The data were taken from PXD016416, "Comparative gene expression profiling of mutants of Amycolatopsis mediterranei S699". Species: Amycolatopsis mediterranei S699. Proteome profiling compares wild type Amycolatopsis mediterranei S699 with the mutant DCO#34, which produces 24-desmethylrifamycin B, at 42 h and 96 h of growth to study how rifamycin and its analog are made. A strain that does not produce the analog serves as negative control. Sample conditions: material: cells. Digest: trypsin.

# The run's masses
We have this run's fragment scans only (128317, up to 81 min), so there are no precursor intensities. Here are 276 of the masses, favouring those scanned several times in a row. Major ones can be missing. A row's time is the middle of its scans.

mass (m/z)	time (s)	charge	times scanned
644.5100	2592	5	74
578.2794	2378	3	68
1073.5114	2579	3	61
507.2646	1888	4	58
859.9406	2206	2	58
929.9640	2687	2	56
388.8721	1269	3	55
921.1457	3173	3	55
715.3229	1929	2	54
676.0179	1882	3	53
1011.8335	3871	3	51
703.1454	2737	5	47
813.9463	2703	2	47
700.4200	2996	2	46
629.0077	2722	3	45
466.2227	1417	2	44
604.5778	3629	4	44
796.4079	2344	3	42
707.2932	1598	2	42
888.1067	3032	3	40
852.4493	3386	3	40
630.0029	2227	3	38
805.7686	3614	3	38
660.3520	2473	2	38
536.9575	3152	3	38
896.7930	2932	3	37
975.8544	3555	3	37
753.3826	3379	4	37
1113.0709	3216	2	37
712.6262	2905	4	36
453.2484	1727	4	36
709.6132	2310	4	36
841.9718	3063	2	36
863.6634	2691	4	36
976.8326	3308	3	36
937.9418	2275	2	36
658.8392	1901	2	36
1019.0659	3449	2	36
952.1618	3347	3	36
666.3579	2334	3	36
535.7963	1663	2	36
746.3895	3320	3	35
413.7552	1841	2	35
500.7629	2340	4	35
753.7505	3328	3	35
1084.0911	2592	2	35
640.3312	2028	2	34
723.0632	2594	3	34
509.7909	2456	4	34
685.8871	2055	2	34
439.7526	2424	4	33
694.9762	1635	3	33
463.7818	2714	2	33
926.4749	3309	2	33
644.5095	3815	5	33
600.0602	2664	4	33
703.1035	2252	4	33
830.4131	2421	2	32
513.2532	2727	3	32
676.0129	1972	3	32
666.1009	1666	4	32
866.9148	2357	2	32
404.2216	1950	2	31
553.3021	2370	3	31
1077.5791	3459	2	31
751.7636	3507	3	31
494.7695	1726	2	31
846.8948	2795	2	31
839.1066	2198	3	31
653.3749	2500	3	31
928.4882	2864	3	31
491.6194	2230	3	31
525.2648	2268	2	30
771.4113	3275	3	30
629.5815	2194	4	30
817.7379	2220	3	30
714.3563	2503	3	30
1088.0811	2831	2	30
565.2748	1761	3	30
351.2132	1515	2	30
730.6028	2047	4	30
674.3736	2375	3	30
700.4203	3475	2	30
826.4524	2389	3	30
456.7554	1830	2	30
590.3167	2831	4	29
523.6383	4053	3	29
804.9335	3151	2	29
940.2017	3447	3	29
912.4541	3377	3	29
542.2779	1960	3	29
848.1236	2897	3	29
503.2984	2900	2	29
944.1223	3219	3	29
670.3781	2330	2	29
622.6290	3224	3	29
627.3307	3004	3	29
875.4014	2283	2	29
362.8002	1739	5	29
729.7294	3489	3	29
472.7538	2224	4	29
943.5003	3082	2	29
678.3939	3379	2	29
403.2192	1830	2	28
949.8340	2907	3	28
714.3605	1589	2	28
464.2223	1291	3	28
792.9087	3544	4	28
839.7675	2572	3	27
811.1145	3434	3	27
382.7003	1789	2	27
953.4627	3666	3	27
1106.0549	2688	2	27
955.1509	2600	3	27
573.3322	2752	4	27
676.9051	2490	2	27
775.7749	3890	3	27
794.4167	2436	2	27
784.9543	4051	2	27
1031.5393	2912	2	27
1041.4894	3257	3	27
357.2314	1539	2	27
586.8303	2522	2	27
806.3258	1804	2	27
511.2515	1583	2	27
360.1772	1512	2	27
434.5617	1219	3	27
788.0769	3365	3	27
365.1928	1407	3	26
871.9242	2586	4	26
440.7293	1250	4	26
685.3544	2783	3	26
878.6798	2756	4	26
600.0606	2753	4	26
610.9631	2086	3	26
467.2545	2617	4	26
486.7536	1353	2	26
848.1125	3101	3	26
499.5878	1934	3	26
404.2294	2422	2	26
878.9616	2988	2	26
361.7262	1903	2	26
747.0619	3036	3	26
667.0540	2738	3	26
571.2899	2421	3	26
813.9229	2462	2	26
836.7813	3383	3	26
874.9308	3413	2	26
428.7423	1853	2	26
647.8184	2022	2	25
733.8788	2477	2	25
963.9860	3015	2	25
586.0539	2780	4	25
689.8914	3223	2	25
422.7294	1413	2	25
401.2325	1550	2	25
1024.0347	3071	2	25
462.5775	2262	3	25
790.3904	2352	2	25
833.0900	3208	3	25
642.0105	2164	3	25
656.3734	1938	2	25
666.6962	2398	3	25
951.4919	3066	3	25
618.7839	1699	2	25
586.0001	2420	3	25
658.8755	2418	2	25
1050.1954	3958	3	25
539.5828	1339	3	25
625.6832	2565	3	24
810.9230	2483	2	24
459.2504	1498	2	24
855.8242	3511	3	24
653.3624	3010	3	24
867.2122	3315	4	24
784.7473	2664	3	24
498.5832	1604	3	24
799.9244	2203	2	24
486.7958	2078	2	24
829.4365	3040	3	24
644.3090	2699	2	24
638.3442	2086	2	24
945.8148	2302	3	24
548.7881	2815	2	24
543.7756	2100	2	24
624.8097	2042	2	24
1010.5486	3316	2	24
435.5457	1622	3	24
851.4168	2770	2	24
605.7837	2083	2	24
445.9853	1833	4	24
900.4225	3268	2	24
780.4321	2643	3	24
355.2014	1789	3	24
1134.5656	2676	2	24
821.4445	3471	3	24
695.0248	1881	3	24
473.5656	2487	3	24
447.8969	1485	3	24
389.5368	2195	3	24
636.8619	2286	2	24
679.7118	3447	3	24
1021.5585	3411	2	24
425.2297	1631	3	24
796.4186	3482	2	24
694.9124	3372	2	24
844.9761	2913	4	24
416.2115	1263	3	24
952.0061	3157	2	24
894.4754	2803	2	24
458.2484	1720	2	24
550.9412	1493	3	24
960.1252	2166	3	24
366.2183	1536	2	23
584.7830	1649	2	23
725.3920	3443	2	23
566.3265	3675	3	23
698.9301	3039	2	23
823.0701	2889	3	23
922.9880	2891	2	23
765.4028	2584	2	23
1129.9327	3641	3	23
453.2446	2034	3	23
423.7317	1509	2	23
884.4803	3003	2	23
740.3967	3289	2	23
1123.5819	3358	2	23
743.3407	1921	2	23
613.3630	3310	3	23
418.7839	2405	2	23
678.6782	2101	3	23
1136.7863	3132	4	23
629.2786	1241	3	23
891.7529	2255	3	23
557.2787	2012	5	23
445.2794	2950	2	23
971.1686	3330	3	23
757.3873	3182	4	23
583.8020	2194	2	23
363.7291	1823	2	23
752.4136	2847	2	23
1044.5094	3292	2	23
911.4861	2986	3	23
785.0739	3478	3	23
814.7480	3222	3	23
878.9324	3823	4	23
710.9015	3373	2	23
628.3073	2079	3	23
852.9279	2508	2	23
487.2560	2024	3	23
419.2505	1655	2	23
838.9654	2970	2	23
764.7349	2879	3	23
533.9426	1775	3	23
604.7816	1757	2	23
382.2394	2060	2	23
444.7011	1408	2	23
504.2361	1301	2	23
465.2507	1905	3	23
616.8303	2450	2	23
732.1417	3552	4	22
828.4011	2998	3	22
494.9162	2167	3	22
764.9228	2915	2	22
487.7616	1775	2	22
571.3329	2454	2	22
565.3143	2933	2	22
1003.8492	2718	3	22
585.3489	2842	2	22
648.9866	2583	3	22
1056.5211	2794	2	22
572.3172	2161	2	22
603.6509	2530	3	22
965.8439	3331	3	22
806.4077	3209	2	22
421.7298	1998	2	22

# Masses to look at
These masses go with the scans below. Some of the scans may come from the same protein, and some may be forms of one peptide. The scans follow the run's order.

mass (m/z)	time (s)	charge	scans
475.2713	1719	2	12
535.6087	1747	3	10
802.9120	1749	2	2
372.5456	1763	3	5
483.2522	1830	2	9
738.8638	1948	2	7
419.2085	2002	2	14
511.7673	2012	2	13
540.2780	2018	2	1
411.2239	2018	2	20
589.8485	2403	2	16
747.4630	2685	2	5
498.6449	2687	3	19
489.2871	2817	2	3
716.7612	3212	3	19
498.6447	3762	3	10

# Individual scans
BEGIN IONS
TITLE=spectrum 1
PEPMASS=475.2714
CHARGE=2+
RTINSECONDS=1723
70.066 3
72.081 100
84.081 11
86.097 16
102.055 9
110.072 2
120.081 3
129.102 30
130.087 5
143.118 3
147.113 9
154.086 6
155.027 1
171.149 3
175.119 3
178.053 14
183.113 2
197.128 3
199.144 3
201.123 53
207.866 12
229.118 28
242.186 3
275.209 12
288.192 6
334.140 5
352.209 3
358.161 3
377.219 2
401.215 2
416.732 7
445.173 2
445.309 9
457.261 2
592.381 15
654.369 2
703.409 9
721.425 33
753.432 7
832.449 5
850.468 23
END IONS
Proposed peptide: VEEFGLKK
Est. probability: 99%
Alternative assignments: none found
Explained peaks:
y1	147.113
y2	275.209
y4	445.309
y5	592.381
y6	721.425
y7	850.468
b2	229.118
b3	358.161
y1-H2O	129.102
y1-NH3	130.087
y6-H2O	703.409
y6-H2O(2+)	352.209
y7-H2O	832.449
y7-H2O(2+)	416.732
a2	201.123
int(LK)	242.186
int(EFG)	334.140
V immonium	72.081
K-NH3 immonium	84.081
L/I immonium	86.097
E immonium	102.055
F immonium	120.081

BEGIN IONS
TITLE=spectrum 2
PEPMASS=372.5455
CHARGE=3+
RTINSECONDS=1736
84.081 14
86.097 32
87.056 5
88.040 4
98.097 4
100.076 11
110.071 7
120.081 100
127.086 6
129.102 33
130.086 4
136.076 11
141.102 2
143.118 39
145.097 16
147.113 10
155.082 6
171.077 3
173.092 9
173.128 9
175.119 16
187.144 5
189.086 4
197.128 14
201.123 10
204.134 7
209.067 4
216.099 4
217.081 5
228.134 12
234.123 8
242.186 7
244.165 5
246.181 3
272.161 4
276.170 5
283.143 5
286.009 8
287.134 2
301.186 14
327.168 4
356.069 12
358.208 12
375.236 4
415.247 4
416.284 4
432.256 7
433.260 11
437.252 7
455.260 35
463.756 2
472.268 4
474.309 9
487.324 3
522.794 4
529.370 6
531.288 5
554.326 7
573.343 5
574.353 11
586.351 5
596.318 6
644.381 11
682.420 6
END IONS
Proposed peptide: ATNFKVPGPGK
Est. probability: 99%
Alternative assignments: none found
Explained peaks:
y1	147.113
y2	204.134
y3	301.186
y4	358.208
y5	455.260
y5(2+)	228.134
y6	554.326
y7	682.420
y8(2+)	415.247
y9(2+)	472.268
y10(2+)	522.794
b2	173.092
b3	287.134
y1-H2O	129.102
y1-NH3	130.086
y9-NH3(2+)	463.756
b2-H2O	155.082
a2	145.097
int(FKV)	375.236
K-NH3 immonium	84.081
N immonium	87.056
F immonium	120.081

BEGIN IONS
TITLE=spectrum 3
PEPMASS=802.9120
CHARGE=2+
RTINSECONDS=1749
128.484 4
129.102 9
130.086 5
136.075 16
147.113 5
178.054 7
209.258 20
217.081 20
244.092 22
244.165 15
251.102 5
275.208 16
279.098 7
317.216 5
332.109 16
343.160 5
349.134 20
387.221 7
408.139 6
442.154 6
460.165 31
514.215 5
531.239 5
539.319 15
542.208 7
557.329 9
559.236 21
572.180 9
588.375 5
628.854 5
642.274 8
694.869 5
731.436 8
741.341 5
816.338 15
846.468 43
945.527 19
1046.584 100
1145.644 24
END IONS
Proposed peptide: TDDQVTVDSANAIKK
Est. probability: 99%
Alternative assignments: none found
Explained peaks:
y1	147.113
y2	275.208
y7	731.436
y8	846.468
y9	945.527
y10	1046.584
y11	1145.644
y13(2+)	694.869
b2	217.081
b3	332.109
b4	460.165
b5	559.236
y1-H2O	129.102
y1-NH3	130.086
y12-NH3(2+)	628.854
b4-H2O	442.154
b5-NH3	542.208
b6-H2O	642.274
b7-H2O	741.341
a5	531.239
int(DQ)	244.092
int(DQV)	343.160

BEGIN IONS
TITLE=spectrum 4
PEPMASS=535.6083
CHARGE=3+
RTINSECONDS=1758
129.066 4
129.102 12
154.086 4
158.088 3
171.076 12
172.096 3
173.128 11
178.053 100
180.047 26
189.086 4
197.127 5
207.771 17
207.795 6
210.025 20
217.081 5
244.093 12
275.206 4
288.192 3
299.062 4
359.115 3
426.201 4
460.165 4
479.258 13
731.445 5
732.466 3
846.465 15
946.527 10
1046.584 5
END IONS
Same neutral mass as scan 3, at another charge and at about the same time. Shared peaks include scan 3's b2, b4, y2, y7, y8 and y10.
Proposed peptide: TDDQVTVDSANAIKK
Est. probability: 90%
Alternative assignments: none found
Explained peaks:
y2	275.206
y7	731.445
y8	846.465
y10	1046.584
b2	217.081
b4	460.165
y1-H2O	129.102
a2	189.086

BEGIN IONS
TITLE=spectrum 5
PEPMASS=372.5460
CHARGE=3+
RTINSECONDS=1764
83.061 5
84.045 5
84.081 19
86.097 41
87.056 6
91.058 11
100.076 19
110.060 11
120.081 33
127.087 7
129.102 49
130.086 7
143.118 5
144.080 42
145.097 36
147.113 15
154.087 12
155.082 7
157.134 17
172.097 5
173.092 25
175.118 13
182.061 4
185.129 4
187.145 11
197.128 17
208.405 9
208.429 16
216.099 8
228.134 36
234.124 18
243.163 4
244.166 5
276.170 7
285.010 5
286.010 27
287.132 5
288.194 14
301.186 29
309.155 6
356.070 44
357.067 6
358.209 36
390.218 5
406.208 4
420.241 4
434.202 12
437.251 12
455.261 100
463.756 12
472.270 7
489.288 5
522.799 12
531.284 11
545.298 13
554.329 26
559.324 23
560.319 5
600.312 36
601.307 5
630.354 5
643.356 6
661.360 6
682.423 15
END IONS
The same precursor as scan 2 and at about the same time. Shared peaks include that scan's y3, y4, y5, y5(2+), y6, y7, y9(2+) and y10(2+).
Proposed peptide: ATNFKVPGPGK
Est. probability: 99%
Alternative assignments: none found
Explained peaks:
y1	147.113
y3	301.186
y4	358.209
y5	455.261
y5(2+)	228.134
y6	554.329
y7	682.423
y9(2+)	472.270
y10(2+)	522.799
b2	173.092
b3	287.132
b4	434.202
b6	661.360
y1-H2O	129.102
y1-NH3	130.086
y9-NH3(2+)	463.756
b2-H2O	155.082
b6-H2O	643.356
a2	145.097
a4	406.208
int(VP)	197.128
int(TN)	216.099
int(FK)	276.170
int(PGPG)	309.155
K-NH3 immonium	84.081
N immonium	87.056
F immonium	120.081

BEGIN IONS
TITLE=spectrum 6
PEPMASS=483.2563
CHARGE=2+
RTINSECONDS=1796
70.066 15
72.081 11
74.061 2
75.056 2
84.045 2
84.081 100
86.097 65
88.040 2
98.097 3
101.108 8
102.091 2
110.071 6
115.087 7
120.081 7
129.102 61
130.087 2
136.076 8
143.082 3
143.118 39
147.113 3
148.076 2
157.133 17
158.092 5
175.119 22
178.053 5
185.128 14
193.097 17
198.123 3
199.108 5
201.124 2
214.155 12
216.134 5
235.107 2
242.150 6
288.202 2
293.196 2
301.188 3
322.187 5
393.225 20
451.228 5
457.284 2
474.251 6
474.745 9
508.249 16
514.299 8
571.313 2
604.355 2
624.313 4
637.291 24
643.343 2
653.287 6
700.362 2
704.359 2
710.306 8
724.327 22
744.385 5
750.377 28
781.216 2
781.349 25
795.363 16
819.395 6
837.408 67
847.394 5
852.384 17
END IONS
Proposed peptide: KSIEDFAR
Est. probability: 98%
Alternative assignments: none found
Explained peaks:
y1	175.119
y3	393.225
y4	508.249
y5	637.291
y6	750.377
y7	837.408
b2	216.134
y1-NH3	158.092
y7-H2O	819.395
b2-H2O	198.123
b2-NH3	199.108
a1	101.108
p-H2O(2+)	474.251
p-NH3(2+)	474.745
E-H2O immonium	84.045
K-NH3 immonium	84.081
L/I immonium	86.097
D immonium	88.040
F immonium	120.081

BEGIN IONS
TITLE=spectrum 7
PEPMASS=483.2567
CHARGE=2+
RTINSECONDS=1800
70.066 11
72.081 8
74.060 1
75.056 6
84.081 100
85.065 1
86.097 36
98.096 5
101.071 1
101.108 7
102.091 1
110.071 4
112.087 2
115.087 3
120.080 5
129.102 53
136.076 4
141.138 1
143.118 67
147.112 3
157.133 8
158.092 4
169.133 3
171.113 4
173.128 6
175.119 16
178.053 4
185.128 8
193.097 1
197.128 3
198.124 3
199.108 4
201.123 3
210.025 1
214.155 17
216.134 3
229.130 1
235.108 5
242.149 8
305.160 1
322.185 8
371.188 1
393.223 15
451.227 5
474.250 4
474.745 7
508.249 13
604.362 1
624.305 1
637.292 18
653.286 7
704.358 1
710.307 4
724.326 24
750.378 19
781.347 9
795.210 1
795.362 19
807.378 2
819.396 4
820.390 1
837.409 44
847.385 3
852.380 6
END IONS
Same precursor as scan 6 and at about the same time. Recurring here: scan 6's b2, y1, y3, y4, y5, y6 and y7.
Proposed peptide: KSIEDFAR
Est. probability: 99%
Alternative assignments: none found
Explained peaks:
y1	175.119
y3	393.223
y4	508.249
y5	637.292
y6	750.378
y7	837.409
b2	216.134
y1-NH3	158.092
y2-NH3	229.130
y7-H2O	819.396
y7-NH3	820.390
b2-H2O	198.124
b2-NH3	199.108
a1	101.108
p-H2O(2+)	474.250
p-NH3(2+)	474.745
K-NH3 immonium	84.081
L/I immonium	86.097
R-NH3 immonium	112.087
F immonium	120.080

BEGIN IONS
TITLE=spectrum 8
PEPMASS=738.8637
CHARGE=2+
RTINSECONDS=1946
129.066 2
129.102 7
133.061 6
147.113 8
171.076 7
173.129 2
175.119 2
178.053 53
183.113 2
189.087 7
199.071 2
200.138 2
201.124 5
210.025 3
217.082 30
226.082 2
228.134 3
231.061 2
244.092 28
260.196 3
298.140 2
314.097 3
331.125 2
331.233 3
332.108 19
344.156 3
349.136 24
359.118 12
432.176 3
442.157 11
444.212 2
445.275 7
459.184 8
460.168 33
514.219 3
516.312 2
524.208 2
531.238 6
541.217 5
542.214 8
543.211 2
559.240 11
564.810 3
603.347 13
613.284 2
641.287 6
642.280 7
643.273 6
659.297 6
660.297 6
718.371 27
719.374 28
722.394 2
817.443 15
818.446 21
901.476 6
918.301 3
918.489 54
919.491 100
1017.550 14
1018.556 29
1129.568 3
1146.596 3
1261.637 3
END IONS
Compared with scan 4, the neutral mass is about 128.09 Da lighter. Recurring here: scan 4's b2 and b4. Shifted by that mass: scan 4's y2 to 147.113 (y1 here), y7 to 603.347 (y6 here), y8 to 718.371 (y7 here), y10 to 918.489 (y9 here).
Proposed peptide: TDDQVTVDSANAIK
Est. probability: 99%
Alternative assignments: none found
Explained peaks:
y1	147.113
y2	260.196
y3	331.233
y4	445.275
y5	516.312
y6	603.347
y7	718.371
y8	817.443
y9	918.489
y10	1017.550
b2	217.082
b3	332.108
b4	460.168
b5	559.240
y1-H2O	129.102
b2-H2O	199.071
b3-H2O	314.097
b4-H2O	442.157
b5-H2O	541.217
b5-NH3	542.214
b6-H2O	642.280
a2	189.087
a5	531.238
int(VT-CO)	173.129
int(VT-H2O)	183.113
int(QV-CO)	200.138
int(VT)	201.124
int(QV)	228.134
int(DD)	231.061
int(DQ)	244.092
int(SANA)	344.156
int(DDQ)	359.118

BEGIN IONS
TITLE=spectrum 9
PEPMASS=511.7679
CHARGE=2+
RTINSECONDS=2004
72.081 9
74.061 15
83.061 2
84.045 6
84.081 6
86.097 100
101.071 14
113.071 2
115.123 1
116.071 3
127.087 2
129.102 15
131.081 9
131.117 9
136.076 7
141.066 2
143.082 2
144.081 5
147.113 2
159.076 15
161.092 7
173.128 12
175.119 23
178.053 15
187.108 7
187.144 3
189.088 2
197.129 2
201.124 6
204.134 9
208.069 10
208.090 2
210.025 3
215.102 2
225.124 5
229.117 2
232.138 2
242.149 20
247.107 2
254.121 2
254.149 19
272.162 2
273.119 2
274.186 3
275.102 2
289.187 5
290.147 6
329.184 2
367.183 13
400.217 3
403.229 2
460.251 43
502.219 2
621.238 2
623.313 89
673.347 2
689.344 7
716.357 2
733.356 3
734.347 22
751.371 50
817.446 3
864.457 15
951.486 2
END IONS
Proposed peptide: ASLQYGLDR
Est. probability: 99%
Alternative assignments: none found
Explained peaks:
y1	175.119
y2	290.147
y3	403.229
y4	460.251
y5	623.313
y6	751.371
y7	864.457
y8	951.486
b2	159.076
b3	272.162
b4	400.217
y2-NH3	273.119
y6-H2O	733.356
y6-NH3	734.347
y6-H2O(2+)	367.183
b2-H2O	141.066
b3-H2O	254.149
b7-NH3	716.357
a2	131.081
int(SL-CO)	173.128
int(SL)	201.124
int(LD)	229.117
int(LQ)	242.149
int(SLQ)	329.184
Q-NH3 immonium	84.045
L/I immonium	86.097
Q immonium	101.071
Y immonium	136.076

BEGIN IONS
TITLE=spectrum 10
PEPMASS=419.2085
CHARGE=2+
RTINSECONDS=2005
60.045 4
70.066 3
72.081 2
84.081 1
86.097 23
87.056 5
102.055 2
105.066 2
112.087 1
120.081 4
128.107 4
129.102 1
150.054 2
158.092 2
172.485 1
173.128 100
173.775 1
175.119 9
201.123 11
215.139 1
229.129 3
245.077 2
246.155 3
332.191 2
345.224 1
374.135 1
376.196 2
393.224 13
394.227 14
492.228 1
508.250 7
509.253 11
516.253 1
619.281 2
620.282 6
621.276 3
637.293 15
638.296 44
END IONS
Against scan 6, the neutral mass is about 128.10 Da lighter. Shared peaks include that scan's y1, y3, y4 and y5.
Proposed peptide: SIEDFAR
Est. probability: 99%
Alternative assignments: none found
Explained peaks:
y1	175.119
y2	246.155
y3	393.224
y4	508.250
y5	637.293
b2	201.123
y1-NH3	158.092
y2-NH3	229.129
y3-NH3	376.196
y5-H2O	619.281
a1	60.045
a2	173.128
int(ED)	245.077
L/I immonium	86.097
E immonium	102.055
R-NH3 immonium	112.087
F immonium	120.081

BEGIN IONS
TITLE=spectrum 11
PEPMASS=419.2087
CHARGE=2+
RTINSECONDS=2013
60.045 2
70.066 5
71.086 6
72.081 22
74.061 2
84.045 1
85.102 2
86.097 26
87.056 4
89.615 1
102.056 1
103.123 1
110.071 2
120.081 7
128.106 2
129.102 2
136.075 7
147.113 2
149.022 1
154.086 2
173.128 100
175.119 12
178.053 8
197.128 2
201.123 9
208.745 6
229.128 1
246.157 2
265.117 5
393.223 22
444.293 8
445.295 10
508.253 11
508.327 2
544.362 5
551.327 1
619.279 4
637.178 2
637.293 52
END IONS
The same precursor as scan 10 and at about the same time. The peaks in common include that scan's b2, y1, y2, y3, y4 and y5.
Proposed peptide: SIEDFAR
Est. probability: 99%
Alternative assignments: none found
Explained peaks:
y1	175.119
y2	246.157
y3	393.223
y4	508.253
y5	637.293
b2	201.123
y2-NH3	229.128
y5-H2O	619.279
a1	60.045
a2	173.128
E-H2O immonium	84.045
L/I immonium	86.097
E immonium	102.056
F immonium	120.081

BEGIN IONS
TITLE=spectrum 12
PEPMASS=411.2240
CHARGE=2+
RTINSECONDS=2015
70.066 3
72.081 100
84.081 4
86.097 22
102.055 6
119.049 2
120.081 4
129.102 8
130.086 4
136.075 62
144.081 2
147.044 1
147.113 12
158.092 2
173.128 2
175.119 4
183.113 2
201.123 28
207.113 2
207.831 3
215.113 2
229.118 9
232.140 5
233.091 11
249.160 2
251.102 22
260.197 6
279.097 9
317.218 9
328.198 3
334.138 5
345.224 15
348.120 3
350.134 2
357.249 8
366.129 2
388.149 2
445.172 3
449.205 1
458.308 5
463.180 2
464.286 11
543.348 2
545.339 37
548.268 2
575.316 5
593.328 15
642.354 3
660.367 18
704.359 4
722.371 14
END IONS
Compared with scan 1, the neutral mass is about 128.09 Da lighter. Recurring here: that scan's b2 and y1. Shifted by that mass: scan 1's y4 to 317.218 (y3 here), y5 to 464.286 (y4 here), y6 to 593.328 (y5 here), y7 to 722.371 (y6 here).
Proposed peptide: VEEFGLK
Est. probability: 99%
Alternative assignments: none found
Explained peaks:
y1	147.113
y2	260.197
y3	317.218
y4	464.286
y5	593.328
y6	722.371
b2	229.118
y1-H2O	129.102
y1-NH3	130.086
y5-H2O	575.316
y6-H2O	704.359
a2	201.123
int(EFG)	334.138
int(EEFG)	463.180
V immonium	72.081
K-NH3 immonium	84.081
L/I immonium	86.097
E immonium	102.055
F immonium	120.081
Probably co-isolated: YDSILGR (2+), giving y1 175.119, y2 232.140, b2 279.097, y3 345.224, b3 366.129, y4 458.308, y5 545.339, y6 660.367

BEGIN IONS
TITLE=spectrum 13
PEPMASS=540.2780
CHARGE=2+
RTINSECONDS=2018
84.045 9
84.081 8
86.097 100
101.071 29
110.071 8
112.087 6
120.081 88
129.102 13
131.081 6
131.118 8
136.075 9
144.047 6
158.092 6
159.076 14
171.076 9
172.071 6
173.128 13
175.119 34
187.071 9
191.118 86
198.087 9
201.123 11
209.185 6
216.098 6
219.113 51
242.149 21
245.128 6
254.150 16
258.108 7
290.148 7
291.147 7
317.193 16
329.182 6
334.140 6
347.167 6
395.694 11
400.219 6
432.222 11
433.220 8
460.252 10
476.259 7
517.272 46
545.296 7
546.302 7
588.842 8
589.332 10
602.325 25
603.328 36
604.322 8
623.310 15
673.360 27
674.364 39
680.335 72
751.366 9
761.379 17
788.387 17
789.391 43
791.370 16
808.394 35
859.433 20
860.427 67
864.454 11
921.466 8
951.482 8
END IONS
Relative to scan 9, the neutral mass is about 57.02 Da heavier. Recurring here: scan 9's b2, b4 and y1. Shifted by that mass: scan 9's y2 to 347.167, y3 to 460.252, y4 to 517.272, y5 to 680.335, y6 to 808.394.
Proposed peptide: ASLQYGLD[Carbamidomethyl]R
Est. probability: 75%
Alternative assignments: none of these (prob. 25%)
Explained peaks:
y1	175.119
y2	347.167
y3	460.252
y4	517.272
y5	680.335
y6	808.394
b2	159.076
b4	400.219
y1-NH3	158.092
y6-NH3	791.370
y6-H2O(2+)	395.694
b3-H2O	254.150
a2	131.081
int(SLQ)	329.182
Q-NH3 immonium	84.045
L/I immonium	86.097
Q immonium	101.071
R-NH3 immonium	112.087
Y immonium	136.075

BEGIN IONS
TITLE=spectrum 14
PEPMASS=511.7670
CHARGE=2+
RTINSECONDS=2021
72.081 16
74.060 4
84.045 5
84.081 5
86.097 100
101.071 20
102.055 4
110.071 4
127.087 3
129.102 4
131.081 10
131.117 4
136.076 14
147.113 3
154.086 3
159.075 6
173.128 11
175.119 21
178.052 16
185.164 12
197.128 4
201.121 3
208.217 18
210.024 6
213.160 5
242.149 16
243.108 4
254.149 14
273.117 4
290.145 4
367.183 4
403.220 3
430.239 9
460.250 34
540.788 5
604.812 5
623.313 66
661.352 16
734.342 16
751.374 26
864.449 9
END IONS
The same precursor as scan 9 and at about the same time. Shared peaks include scan 9's b2, y1, y2, y4, y5, y6 and y7.
Proposed peptide: ASLQYGLDR
Est. probability: 99%
Alternative assignments: none found
Explained peaks:
y1	175.119
y2	290.145
y4	460.250
y5	623.313
y6	751.374
y7	864.449
b2	159.075
y2-NH3	273.117
y6-NH3	734.342
y6-H2O(2+)	367.183
b3-H2O	254.149
a2	131.081
int(SL-CO)	173.128
int(SL)	201.121
int(LQ)	242.149
Q-NH3 immonium	84.045
L/I immonium	86.097
Q immonium	101.071
Y immonium	136.076

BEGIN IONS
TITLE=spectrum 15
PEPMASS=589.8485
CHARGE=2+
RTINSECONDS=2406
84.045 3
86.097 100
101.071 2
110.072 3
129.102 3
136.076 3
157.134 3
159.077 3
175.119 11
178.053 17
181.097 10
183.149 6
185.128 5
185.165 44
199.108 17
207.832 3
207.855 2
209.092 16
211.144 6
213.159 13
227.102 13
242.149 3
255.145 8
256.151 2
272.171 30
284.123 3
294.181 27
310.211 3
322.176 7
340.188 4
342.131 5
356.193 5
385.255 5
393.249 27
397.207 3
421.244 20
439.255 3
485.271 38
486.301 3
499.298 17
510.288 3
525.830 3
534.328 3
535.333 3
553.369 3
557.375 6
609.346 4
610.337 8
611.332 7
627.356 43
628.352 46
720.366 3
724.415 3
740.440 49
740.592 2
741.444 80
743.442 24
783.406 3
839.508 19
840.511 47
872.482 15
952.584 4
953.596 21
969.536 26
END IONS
Proposed peptide: EPIVIQNIPR
Est. probability: 99%
Alternative assignments: none found
Explained peaks:
y1	175.119
y2	272.171
y3	385.255
y4	499.298
y5	627.356
y6	740.440
y7	839.508
y8	952.584
b2	227.102
b3	340.188
b4	439.255
y2-NH3	255.145
b2-H2O	209.092
b3-H2O	322.176
b4-H2O	421.244
b5-H2O	534.328
a2	199.108
int(PI-CO)	183.149
int(IV-CO)	185.165
int(PI)	211.144
int(IV)	213.159
int(IQ)	242.149
int(PIV)	310.211
int(IQN)	356.193
E-H2O immonium	84.045
L/I immonium	86.097
Q immonium	101.071

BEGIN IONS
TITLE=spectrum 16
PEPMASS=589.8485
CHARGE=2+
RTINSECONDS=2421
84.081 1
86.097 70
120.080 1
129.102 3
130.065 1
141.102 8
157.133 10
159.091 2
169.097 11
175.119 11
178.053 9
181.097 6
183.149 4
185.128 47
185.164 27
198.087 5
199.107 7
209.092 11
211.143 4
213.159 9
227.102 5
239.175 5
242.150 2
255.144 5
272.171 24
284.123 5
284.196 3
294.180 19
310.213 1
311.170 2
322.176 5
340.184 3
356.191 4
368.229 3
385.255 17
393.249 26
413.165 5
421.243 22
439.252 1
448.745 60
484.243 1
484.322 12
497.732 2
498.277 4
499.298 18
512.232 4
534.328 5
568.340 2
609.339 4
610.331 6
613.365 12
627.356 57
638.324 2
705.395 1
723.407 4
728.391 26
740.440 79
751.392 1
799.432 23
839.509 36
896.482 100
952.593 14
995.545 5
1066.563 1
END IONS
The same precursor as scan 15 and at about the same time. The peaks in common include scan 15's y1, y2, y3, y4, y5, y6, y7 and y8.
Proposed peptide: EPIVIQNIPR
Est. probability: 99%
Alternative assignments: none found
Explained peaks:
y1	175.119
y2	272.171
y3	385.255
y4	499.298
y5	627.356
y6	740.440
y7	839.509
y8	952.593
b2	227.102
b3	340.184
b4	439.252
y2-NH3	255.144
y3-NH3	368.229
y5-NH3	610.331
y6-NH3	723.407
b2-H2O	209.092
b3-H2O	322.176
b4-H2O	421.243
b5-H2O	534.328
a2	199.107
int(PI-CO)	183.149
int(IV-CO)	185.164
int(PI)	211.143
int(IV)	213.159
int(IQ)	242.150
int(PIV)	310.213
int(IQN)	356.191
L/I immonium	86.097
Probably co-isolated: LAVPADEVPLR (2+), giving b2 185.128, b3 284.196, y4 484.322, y5 613.365, y6 728.391, y7 799.432, y8 896.482, y9 995.545

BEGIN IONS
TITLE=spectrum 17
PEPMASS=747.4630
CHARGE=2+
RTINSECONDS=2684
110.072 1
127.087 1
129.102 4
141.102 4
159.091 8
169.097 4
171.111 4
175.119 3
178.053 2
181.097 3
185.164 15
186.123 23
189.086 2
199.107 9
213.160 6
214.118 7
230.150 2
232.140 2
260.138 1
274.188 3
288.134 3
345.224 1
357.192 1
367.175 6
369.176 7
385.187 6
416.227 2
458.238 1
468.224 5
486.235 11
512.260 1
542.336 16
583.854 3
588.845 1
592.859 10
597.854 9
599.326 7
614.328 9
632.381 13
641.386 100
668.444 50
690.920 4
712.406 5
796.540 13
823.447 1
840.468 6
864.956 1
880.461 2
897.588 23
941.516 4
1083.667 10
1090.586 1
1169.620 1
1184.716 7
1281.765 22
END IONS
Proposed peptide: LVPTWTKPIIIGR
Est. probability: 99%
Alternative assignments: none found
Explained peaks:
y1	175.119
y2	232.140
y3	345.224
y6	668.444
y7	796.540
y8	897.588
y9	1083.667
y9(2+)	542.336
y10	1184.716
y10(2+)	592.859
y11	1281.765
y11(2+)	641.386
y12(2+)	690.920
b2	213.160
y10-H2O(2+)	583.854
y11-H2O(2+)	632.381
a2	185.164
int(IG)	171.111
int(PT-H2O)	181.097
int(PT)	199.107
int(TK)	230.150
int(TW-CO)	260.138
int(TW)	288.134
int(PTW-H2O)	367.175
int(PTW)	385.187
int(WTK)	416.227
int(PTWT)	486.235
int(PTWTK)	614.328
W immonium	159.091

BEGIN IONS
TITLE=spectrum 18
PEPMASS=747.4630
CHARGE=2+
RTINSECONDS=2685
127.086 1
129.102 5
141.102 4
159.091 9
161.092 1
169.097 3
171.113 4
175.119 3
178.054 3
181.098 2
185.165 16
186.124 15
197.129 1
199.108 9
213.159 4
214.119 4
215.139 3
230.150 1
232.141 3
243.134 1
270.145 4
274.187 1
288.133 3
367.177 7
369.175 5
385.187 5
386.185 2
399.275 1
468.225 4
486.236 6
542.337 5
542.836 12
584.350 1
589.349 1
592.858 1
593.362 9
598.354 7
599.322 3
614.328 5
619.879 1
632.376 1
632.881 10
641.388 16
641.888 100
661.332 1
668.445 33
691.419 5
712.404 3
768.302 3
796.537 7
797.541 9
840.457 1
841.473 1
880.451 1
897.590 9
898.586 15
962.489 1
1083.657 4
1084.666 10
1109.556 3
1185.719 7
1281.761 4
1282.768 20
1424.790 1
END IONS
Same precursor as scan 17 and at about the same time. Recurring here: scan 17's y6, y7, y8, y9, y9(2+), y10(2+), y11 and y11(2+).
Proposed peptide: LVPTWTKPIIIGR
Est. probability: 99%
Alternative assignments: none found
Explained peaks:
y1	175.119
y2	232.141
y6	668.445
y7	796.537
y8	897.590
y9	1083.657
y9(2+)	542.337
y10(2+)	592.858
y11	1281.761
y11(2+)	641.388
b2	213.159
y10-NH3(2+)	584.350
y11-H2O(2+)	632.376
y11-NH3(2+)	632.881
a2	185.165
int(PTW-H2O)	367.177
int(PTW)	385.187
int(PTWT)	486.236
int(PTWTK)	614.328
W immonium	159.091

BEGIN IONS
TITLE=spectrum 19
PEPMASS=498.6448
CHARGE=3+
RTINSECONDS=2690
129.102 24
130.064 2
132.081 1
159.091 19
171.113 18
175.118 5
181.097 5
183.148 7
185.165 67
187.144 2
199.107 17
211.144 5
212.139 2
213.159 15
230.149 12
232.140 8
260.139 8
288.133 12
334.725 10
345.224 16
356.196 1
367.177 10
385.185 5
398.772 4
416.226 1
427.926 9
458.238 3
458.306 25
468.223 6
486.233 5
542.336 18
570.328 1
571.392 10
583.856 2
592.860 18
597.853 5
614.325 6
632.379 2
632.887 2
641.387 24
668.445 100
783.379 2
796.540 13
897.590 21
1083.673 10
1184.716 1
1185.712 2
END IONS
Same neutral mass as scan 17, at another charge and at about the same time. Shared peaks include scan 17's y6, y7, y8, y9, y9(2+), y10, y10(2+) and y11(2+).
Proposed peptide: LVPTWTKPIIIGR
Est. probability: 99%
Alternative assignments: none found
Explained peaks:
y1	175.118
y2	232.140
y3	345.224
y4	458.306
y5	571.392
y6	668.445
y6(2+)	334.725
y7	796.540
y7(2+)	398.772
y8	897.590
y9	1083.673
y9(2+)	542.336
y10	1184.716
y10(2+)	592.860
y11(2+)	641.387
y11(3+)	427.926
b2	213.159
y10-H2O(2+)	583.856
y11-H2O(2+)	632.379
a2	185.165
int(IG)	171.113
int(PT-H2O)	181.097
int(PI-CO)	183.148
int(PT)	199.107
int(PI)	211.144
int(TK-H2O)	212.139
int(TK)	230.149
int(TW-CO)	260.139
int(TW)	288.133
int(PTW-H2O)	367.177
int(PTW)	385.185
int(WTK)	416.226
int(PTWT)	486.233
int(PTWTK)	614.325
W immonium	159.091
y11-H2O(2+)+i	632.887
y10+i	1185.712

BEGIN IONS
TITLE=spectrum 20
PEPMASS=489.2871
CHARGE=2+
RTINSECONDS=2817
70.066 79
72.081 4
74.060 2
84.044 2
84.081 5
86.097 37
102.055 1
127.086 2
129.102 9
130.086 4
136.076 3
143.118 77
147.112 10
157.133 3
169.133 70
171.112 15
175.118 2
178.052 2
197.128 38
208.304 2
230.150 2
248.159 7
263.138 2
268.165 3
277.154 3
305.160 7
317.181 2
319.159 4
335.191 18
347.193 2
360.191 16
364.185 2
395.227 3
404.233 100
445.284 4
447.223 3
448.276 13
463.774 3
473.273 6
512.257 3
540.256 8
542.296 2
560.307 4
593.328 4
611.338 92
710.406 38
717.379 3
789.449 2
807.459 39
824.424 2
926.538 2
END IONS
Proposed peptide: GLPVYLSTK
Est. probability: 99%
Alternative assignments: none found
Explained peaks:
y1	147.112
y2	248.159
y3	335.191
y4	448.276
y5	611.338
y6	710.406
y7	807.459
y7(2+)	404.233
b2	171.112
b3	268.165
y1-H2O	129.102
y1-NH3	130.086
y2-H2O	230.150
y3-H2O	317.181
y5-H2O	593.328
y6-NH3(2+)	347.193
y7-H2O	789.449
y7-H2O(2+)	395.227
a2	143.118
int(PV-CO)	169.133
int(PV)	197.128
int(VY)	263.138
int(YL)	277.154
int(PVY)	360.191
int(YLS)	364.185
int(LPVY)	473.273
int(PVYLS)	560.307
P immonium	70.066
V immonium	72.081
T immonium	74.060
K-NH3 immonium	84.081
L/I immonium	86.097
Y immonium	136.076

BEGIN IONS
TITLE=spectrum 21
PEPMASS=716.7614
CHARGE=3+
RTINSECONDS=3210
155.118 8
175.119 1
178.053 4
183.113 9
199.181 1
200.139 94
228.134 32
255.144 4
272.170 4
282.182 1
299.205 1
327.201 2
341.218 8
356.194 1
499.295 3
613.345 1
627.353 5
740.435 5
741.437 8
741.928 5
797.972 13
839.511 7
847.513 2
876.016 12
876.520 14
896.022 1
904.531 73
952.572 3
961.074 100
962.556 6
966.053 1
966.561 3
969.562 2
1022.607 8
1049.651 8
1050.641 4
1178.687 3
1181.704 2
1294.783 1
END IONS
Relative to scan 15, this peptide measures about 969.58 Da heavier. The peaks in common include that scan's y1, y2, y4, y5, y6 and y7.
Proposed peptide: NILGGVIFREPIVIQNIPR
Est. probability: 99%
Alternative assignments: none found
Explained peaks:
y1	175.119
y2	272.170
y4	499.295
y5	627.353
y6	740.435
y7	839.511
y9	1049.651
y10	1178.687
y12(2+)	741.437
y13(2+)	797.972
y14(2+)	847.513
y15(2+)	876.016
y16(2+)	904.531
y17(2+)	961.074
b2	228.134
b3	341.218
y2-NH3	255.144
y16-NH3(2+)	896.022
b9-H2O	952.572
a2	200.139
int(LGGV)	327.201
int(IQN)	356.194
y15(2+)+i	876.520

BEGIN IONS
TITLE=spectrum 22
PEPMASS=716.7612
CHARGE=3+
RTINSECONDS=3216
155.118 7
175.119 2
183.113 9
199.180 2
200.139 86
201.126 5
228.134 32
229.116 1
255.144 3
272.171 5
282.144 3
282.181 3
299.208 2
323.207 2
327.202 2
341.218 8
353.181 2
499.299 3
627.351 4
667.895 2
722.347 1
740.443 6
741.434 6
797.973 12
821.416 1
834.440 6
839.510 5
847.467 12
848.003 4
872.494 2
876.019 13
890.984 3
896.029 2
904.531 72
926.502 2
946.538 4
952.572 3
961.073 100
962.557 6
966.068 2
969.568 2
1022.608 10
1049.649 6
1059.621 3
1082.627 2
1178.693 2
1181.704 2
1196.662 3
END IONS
The same precursor as scan 21 and at about the same time. The peaks in common include scan 21's y7, y9, y10, y12(2+), y13(2+), y15(2+), y16(2+) and y17(2+).
Proposed peptide: NILGGVIFREPIVIQNIPR
Est. probability: 99%
Alternative assignments: none found
Explained peaks:
y1	175.119
y2	272.171
y4	499.299
y5	627.351
y6	740.443
y7	839.510
y9	1049.649
y10	1178.693
y11(2+)	667.895
y12(2+)	741.434
y13(2+)	797.973
y15(2+)	876.019
y16(2+)	904.531
y17(2+)	961.073
b2	228.134
b3	341.218
y2-NH3	255.144
b3-H2O	323.207
b9-H2O	952.572
a2	200.139
int(LGGV)	327.202

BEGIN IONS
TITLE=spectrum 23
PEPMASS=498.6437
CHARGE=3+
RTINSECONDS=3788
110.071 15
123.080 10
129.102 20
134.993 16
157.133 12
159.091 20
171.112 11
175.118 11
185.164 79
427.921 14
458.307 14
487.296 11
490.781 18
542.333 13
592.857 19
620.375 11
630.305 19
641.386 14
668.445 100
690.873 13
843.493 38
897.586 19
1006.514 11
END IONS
The same neutral mass as scan 17, in a different charge state, but 18 min later. Recurring here: scan 17's y1, y6, y8, y9(2+), y10(2+) and y11(2+).
Proposed peptide: LVPTWTKPIIIGR
Est. probability: 99%
Alternative assignments: none found
Explained peaks:
y1	175.118
y4	458.307
y6	668.445
y8	897.586
y9(2+)	542.333
y10(2+)	592.857
y11(2+)	641.386
a2	185.164
int(IG)	171.112
W immonium	159.091

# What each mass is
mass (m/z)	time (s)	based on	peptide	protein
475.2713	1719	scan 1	VEEFGLKK	Isocitrate dehydrogenase [NADP] (A0A9R0U699)
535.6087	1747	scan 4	TDDQVTVDSANAIKK	Isocitrate dehydrogenase [NADP] (A0A9R0U699)
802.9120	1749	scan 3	TDDQVTVDSANAIKK	Isocitrate dehydrogenase [NADP] (A0A9R0U699)
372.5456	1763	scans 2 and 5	ATNFKVPGPGK	Isocitrate dehydrogenase [NADP] (A0A9R0U699)
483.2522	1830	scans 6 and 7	KSIEDFAR	Isocitrate dehydrogenase [NADP] (A0A9R0U699)
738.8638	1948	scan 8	TDDQVTVDSANAIK	Isocitrate dehydrogenase [NADP] (A0A9R0U699)
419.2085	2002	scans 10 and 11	SIEDFAR	Isocitrate dehydrogenase [NADP] (A0A9R0U699)
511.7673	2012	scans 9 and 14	ASLQYGLDR	Isocitrate dehydrogenase [NADP] (A0A9R0U699)
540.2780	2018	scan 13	ASLQYGLD[Carbamidomethyl]R (uncertain)	Isocitrate dehydrogenase [NADP] (A0A9R0U699), if the peptide is right
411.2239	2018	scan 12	VEEFGLK	Isocitrate dehydrogenase [NADP] (A0A9R0U699)
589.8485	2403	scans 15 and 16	EPIVIQNIPR	Isocitrate dehydrogenase [NADP] (A0A9R0U699)
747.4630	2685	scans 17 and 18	LVPTWTKPIIIGR	Isocitrate dehydrogenase [NADP] (A0A9R0U699)
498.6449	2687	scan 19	LVPTWTKPIIIGR	Isocitrate dehydrogenase [NADP] (A0A9R0U699)
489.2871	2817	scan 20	GLPVYLSTK	Isocitrate dehydrogenase [NADP] (A0A9R0U699)
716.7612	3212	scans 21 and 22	NILGGVIFREPIVIQNIPR	Isocitrate dehydrogenase [NADP] (A0A9R0U699)
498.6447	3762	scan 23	LVPTWTKPIIIGR	Isocitrate dehydrogenase [NADP] (A0A9R0U699)

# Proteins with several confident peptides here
- Scans 1, 2, 3, 4, 5, 6, 7, 8, 9, 10, 11, 12, 14, 15, 16, 17, 18, 19, 20, 21, 22 and 23: 12 peptides of Isocitrate dehydrogenase [NADP] (RAM_04255, A0A9R0U699). These scans cover residues 52-66, 83-90, 101-132, 141-151 and 187-212 of its 407 residues. Scan 13 may belong here too.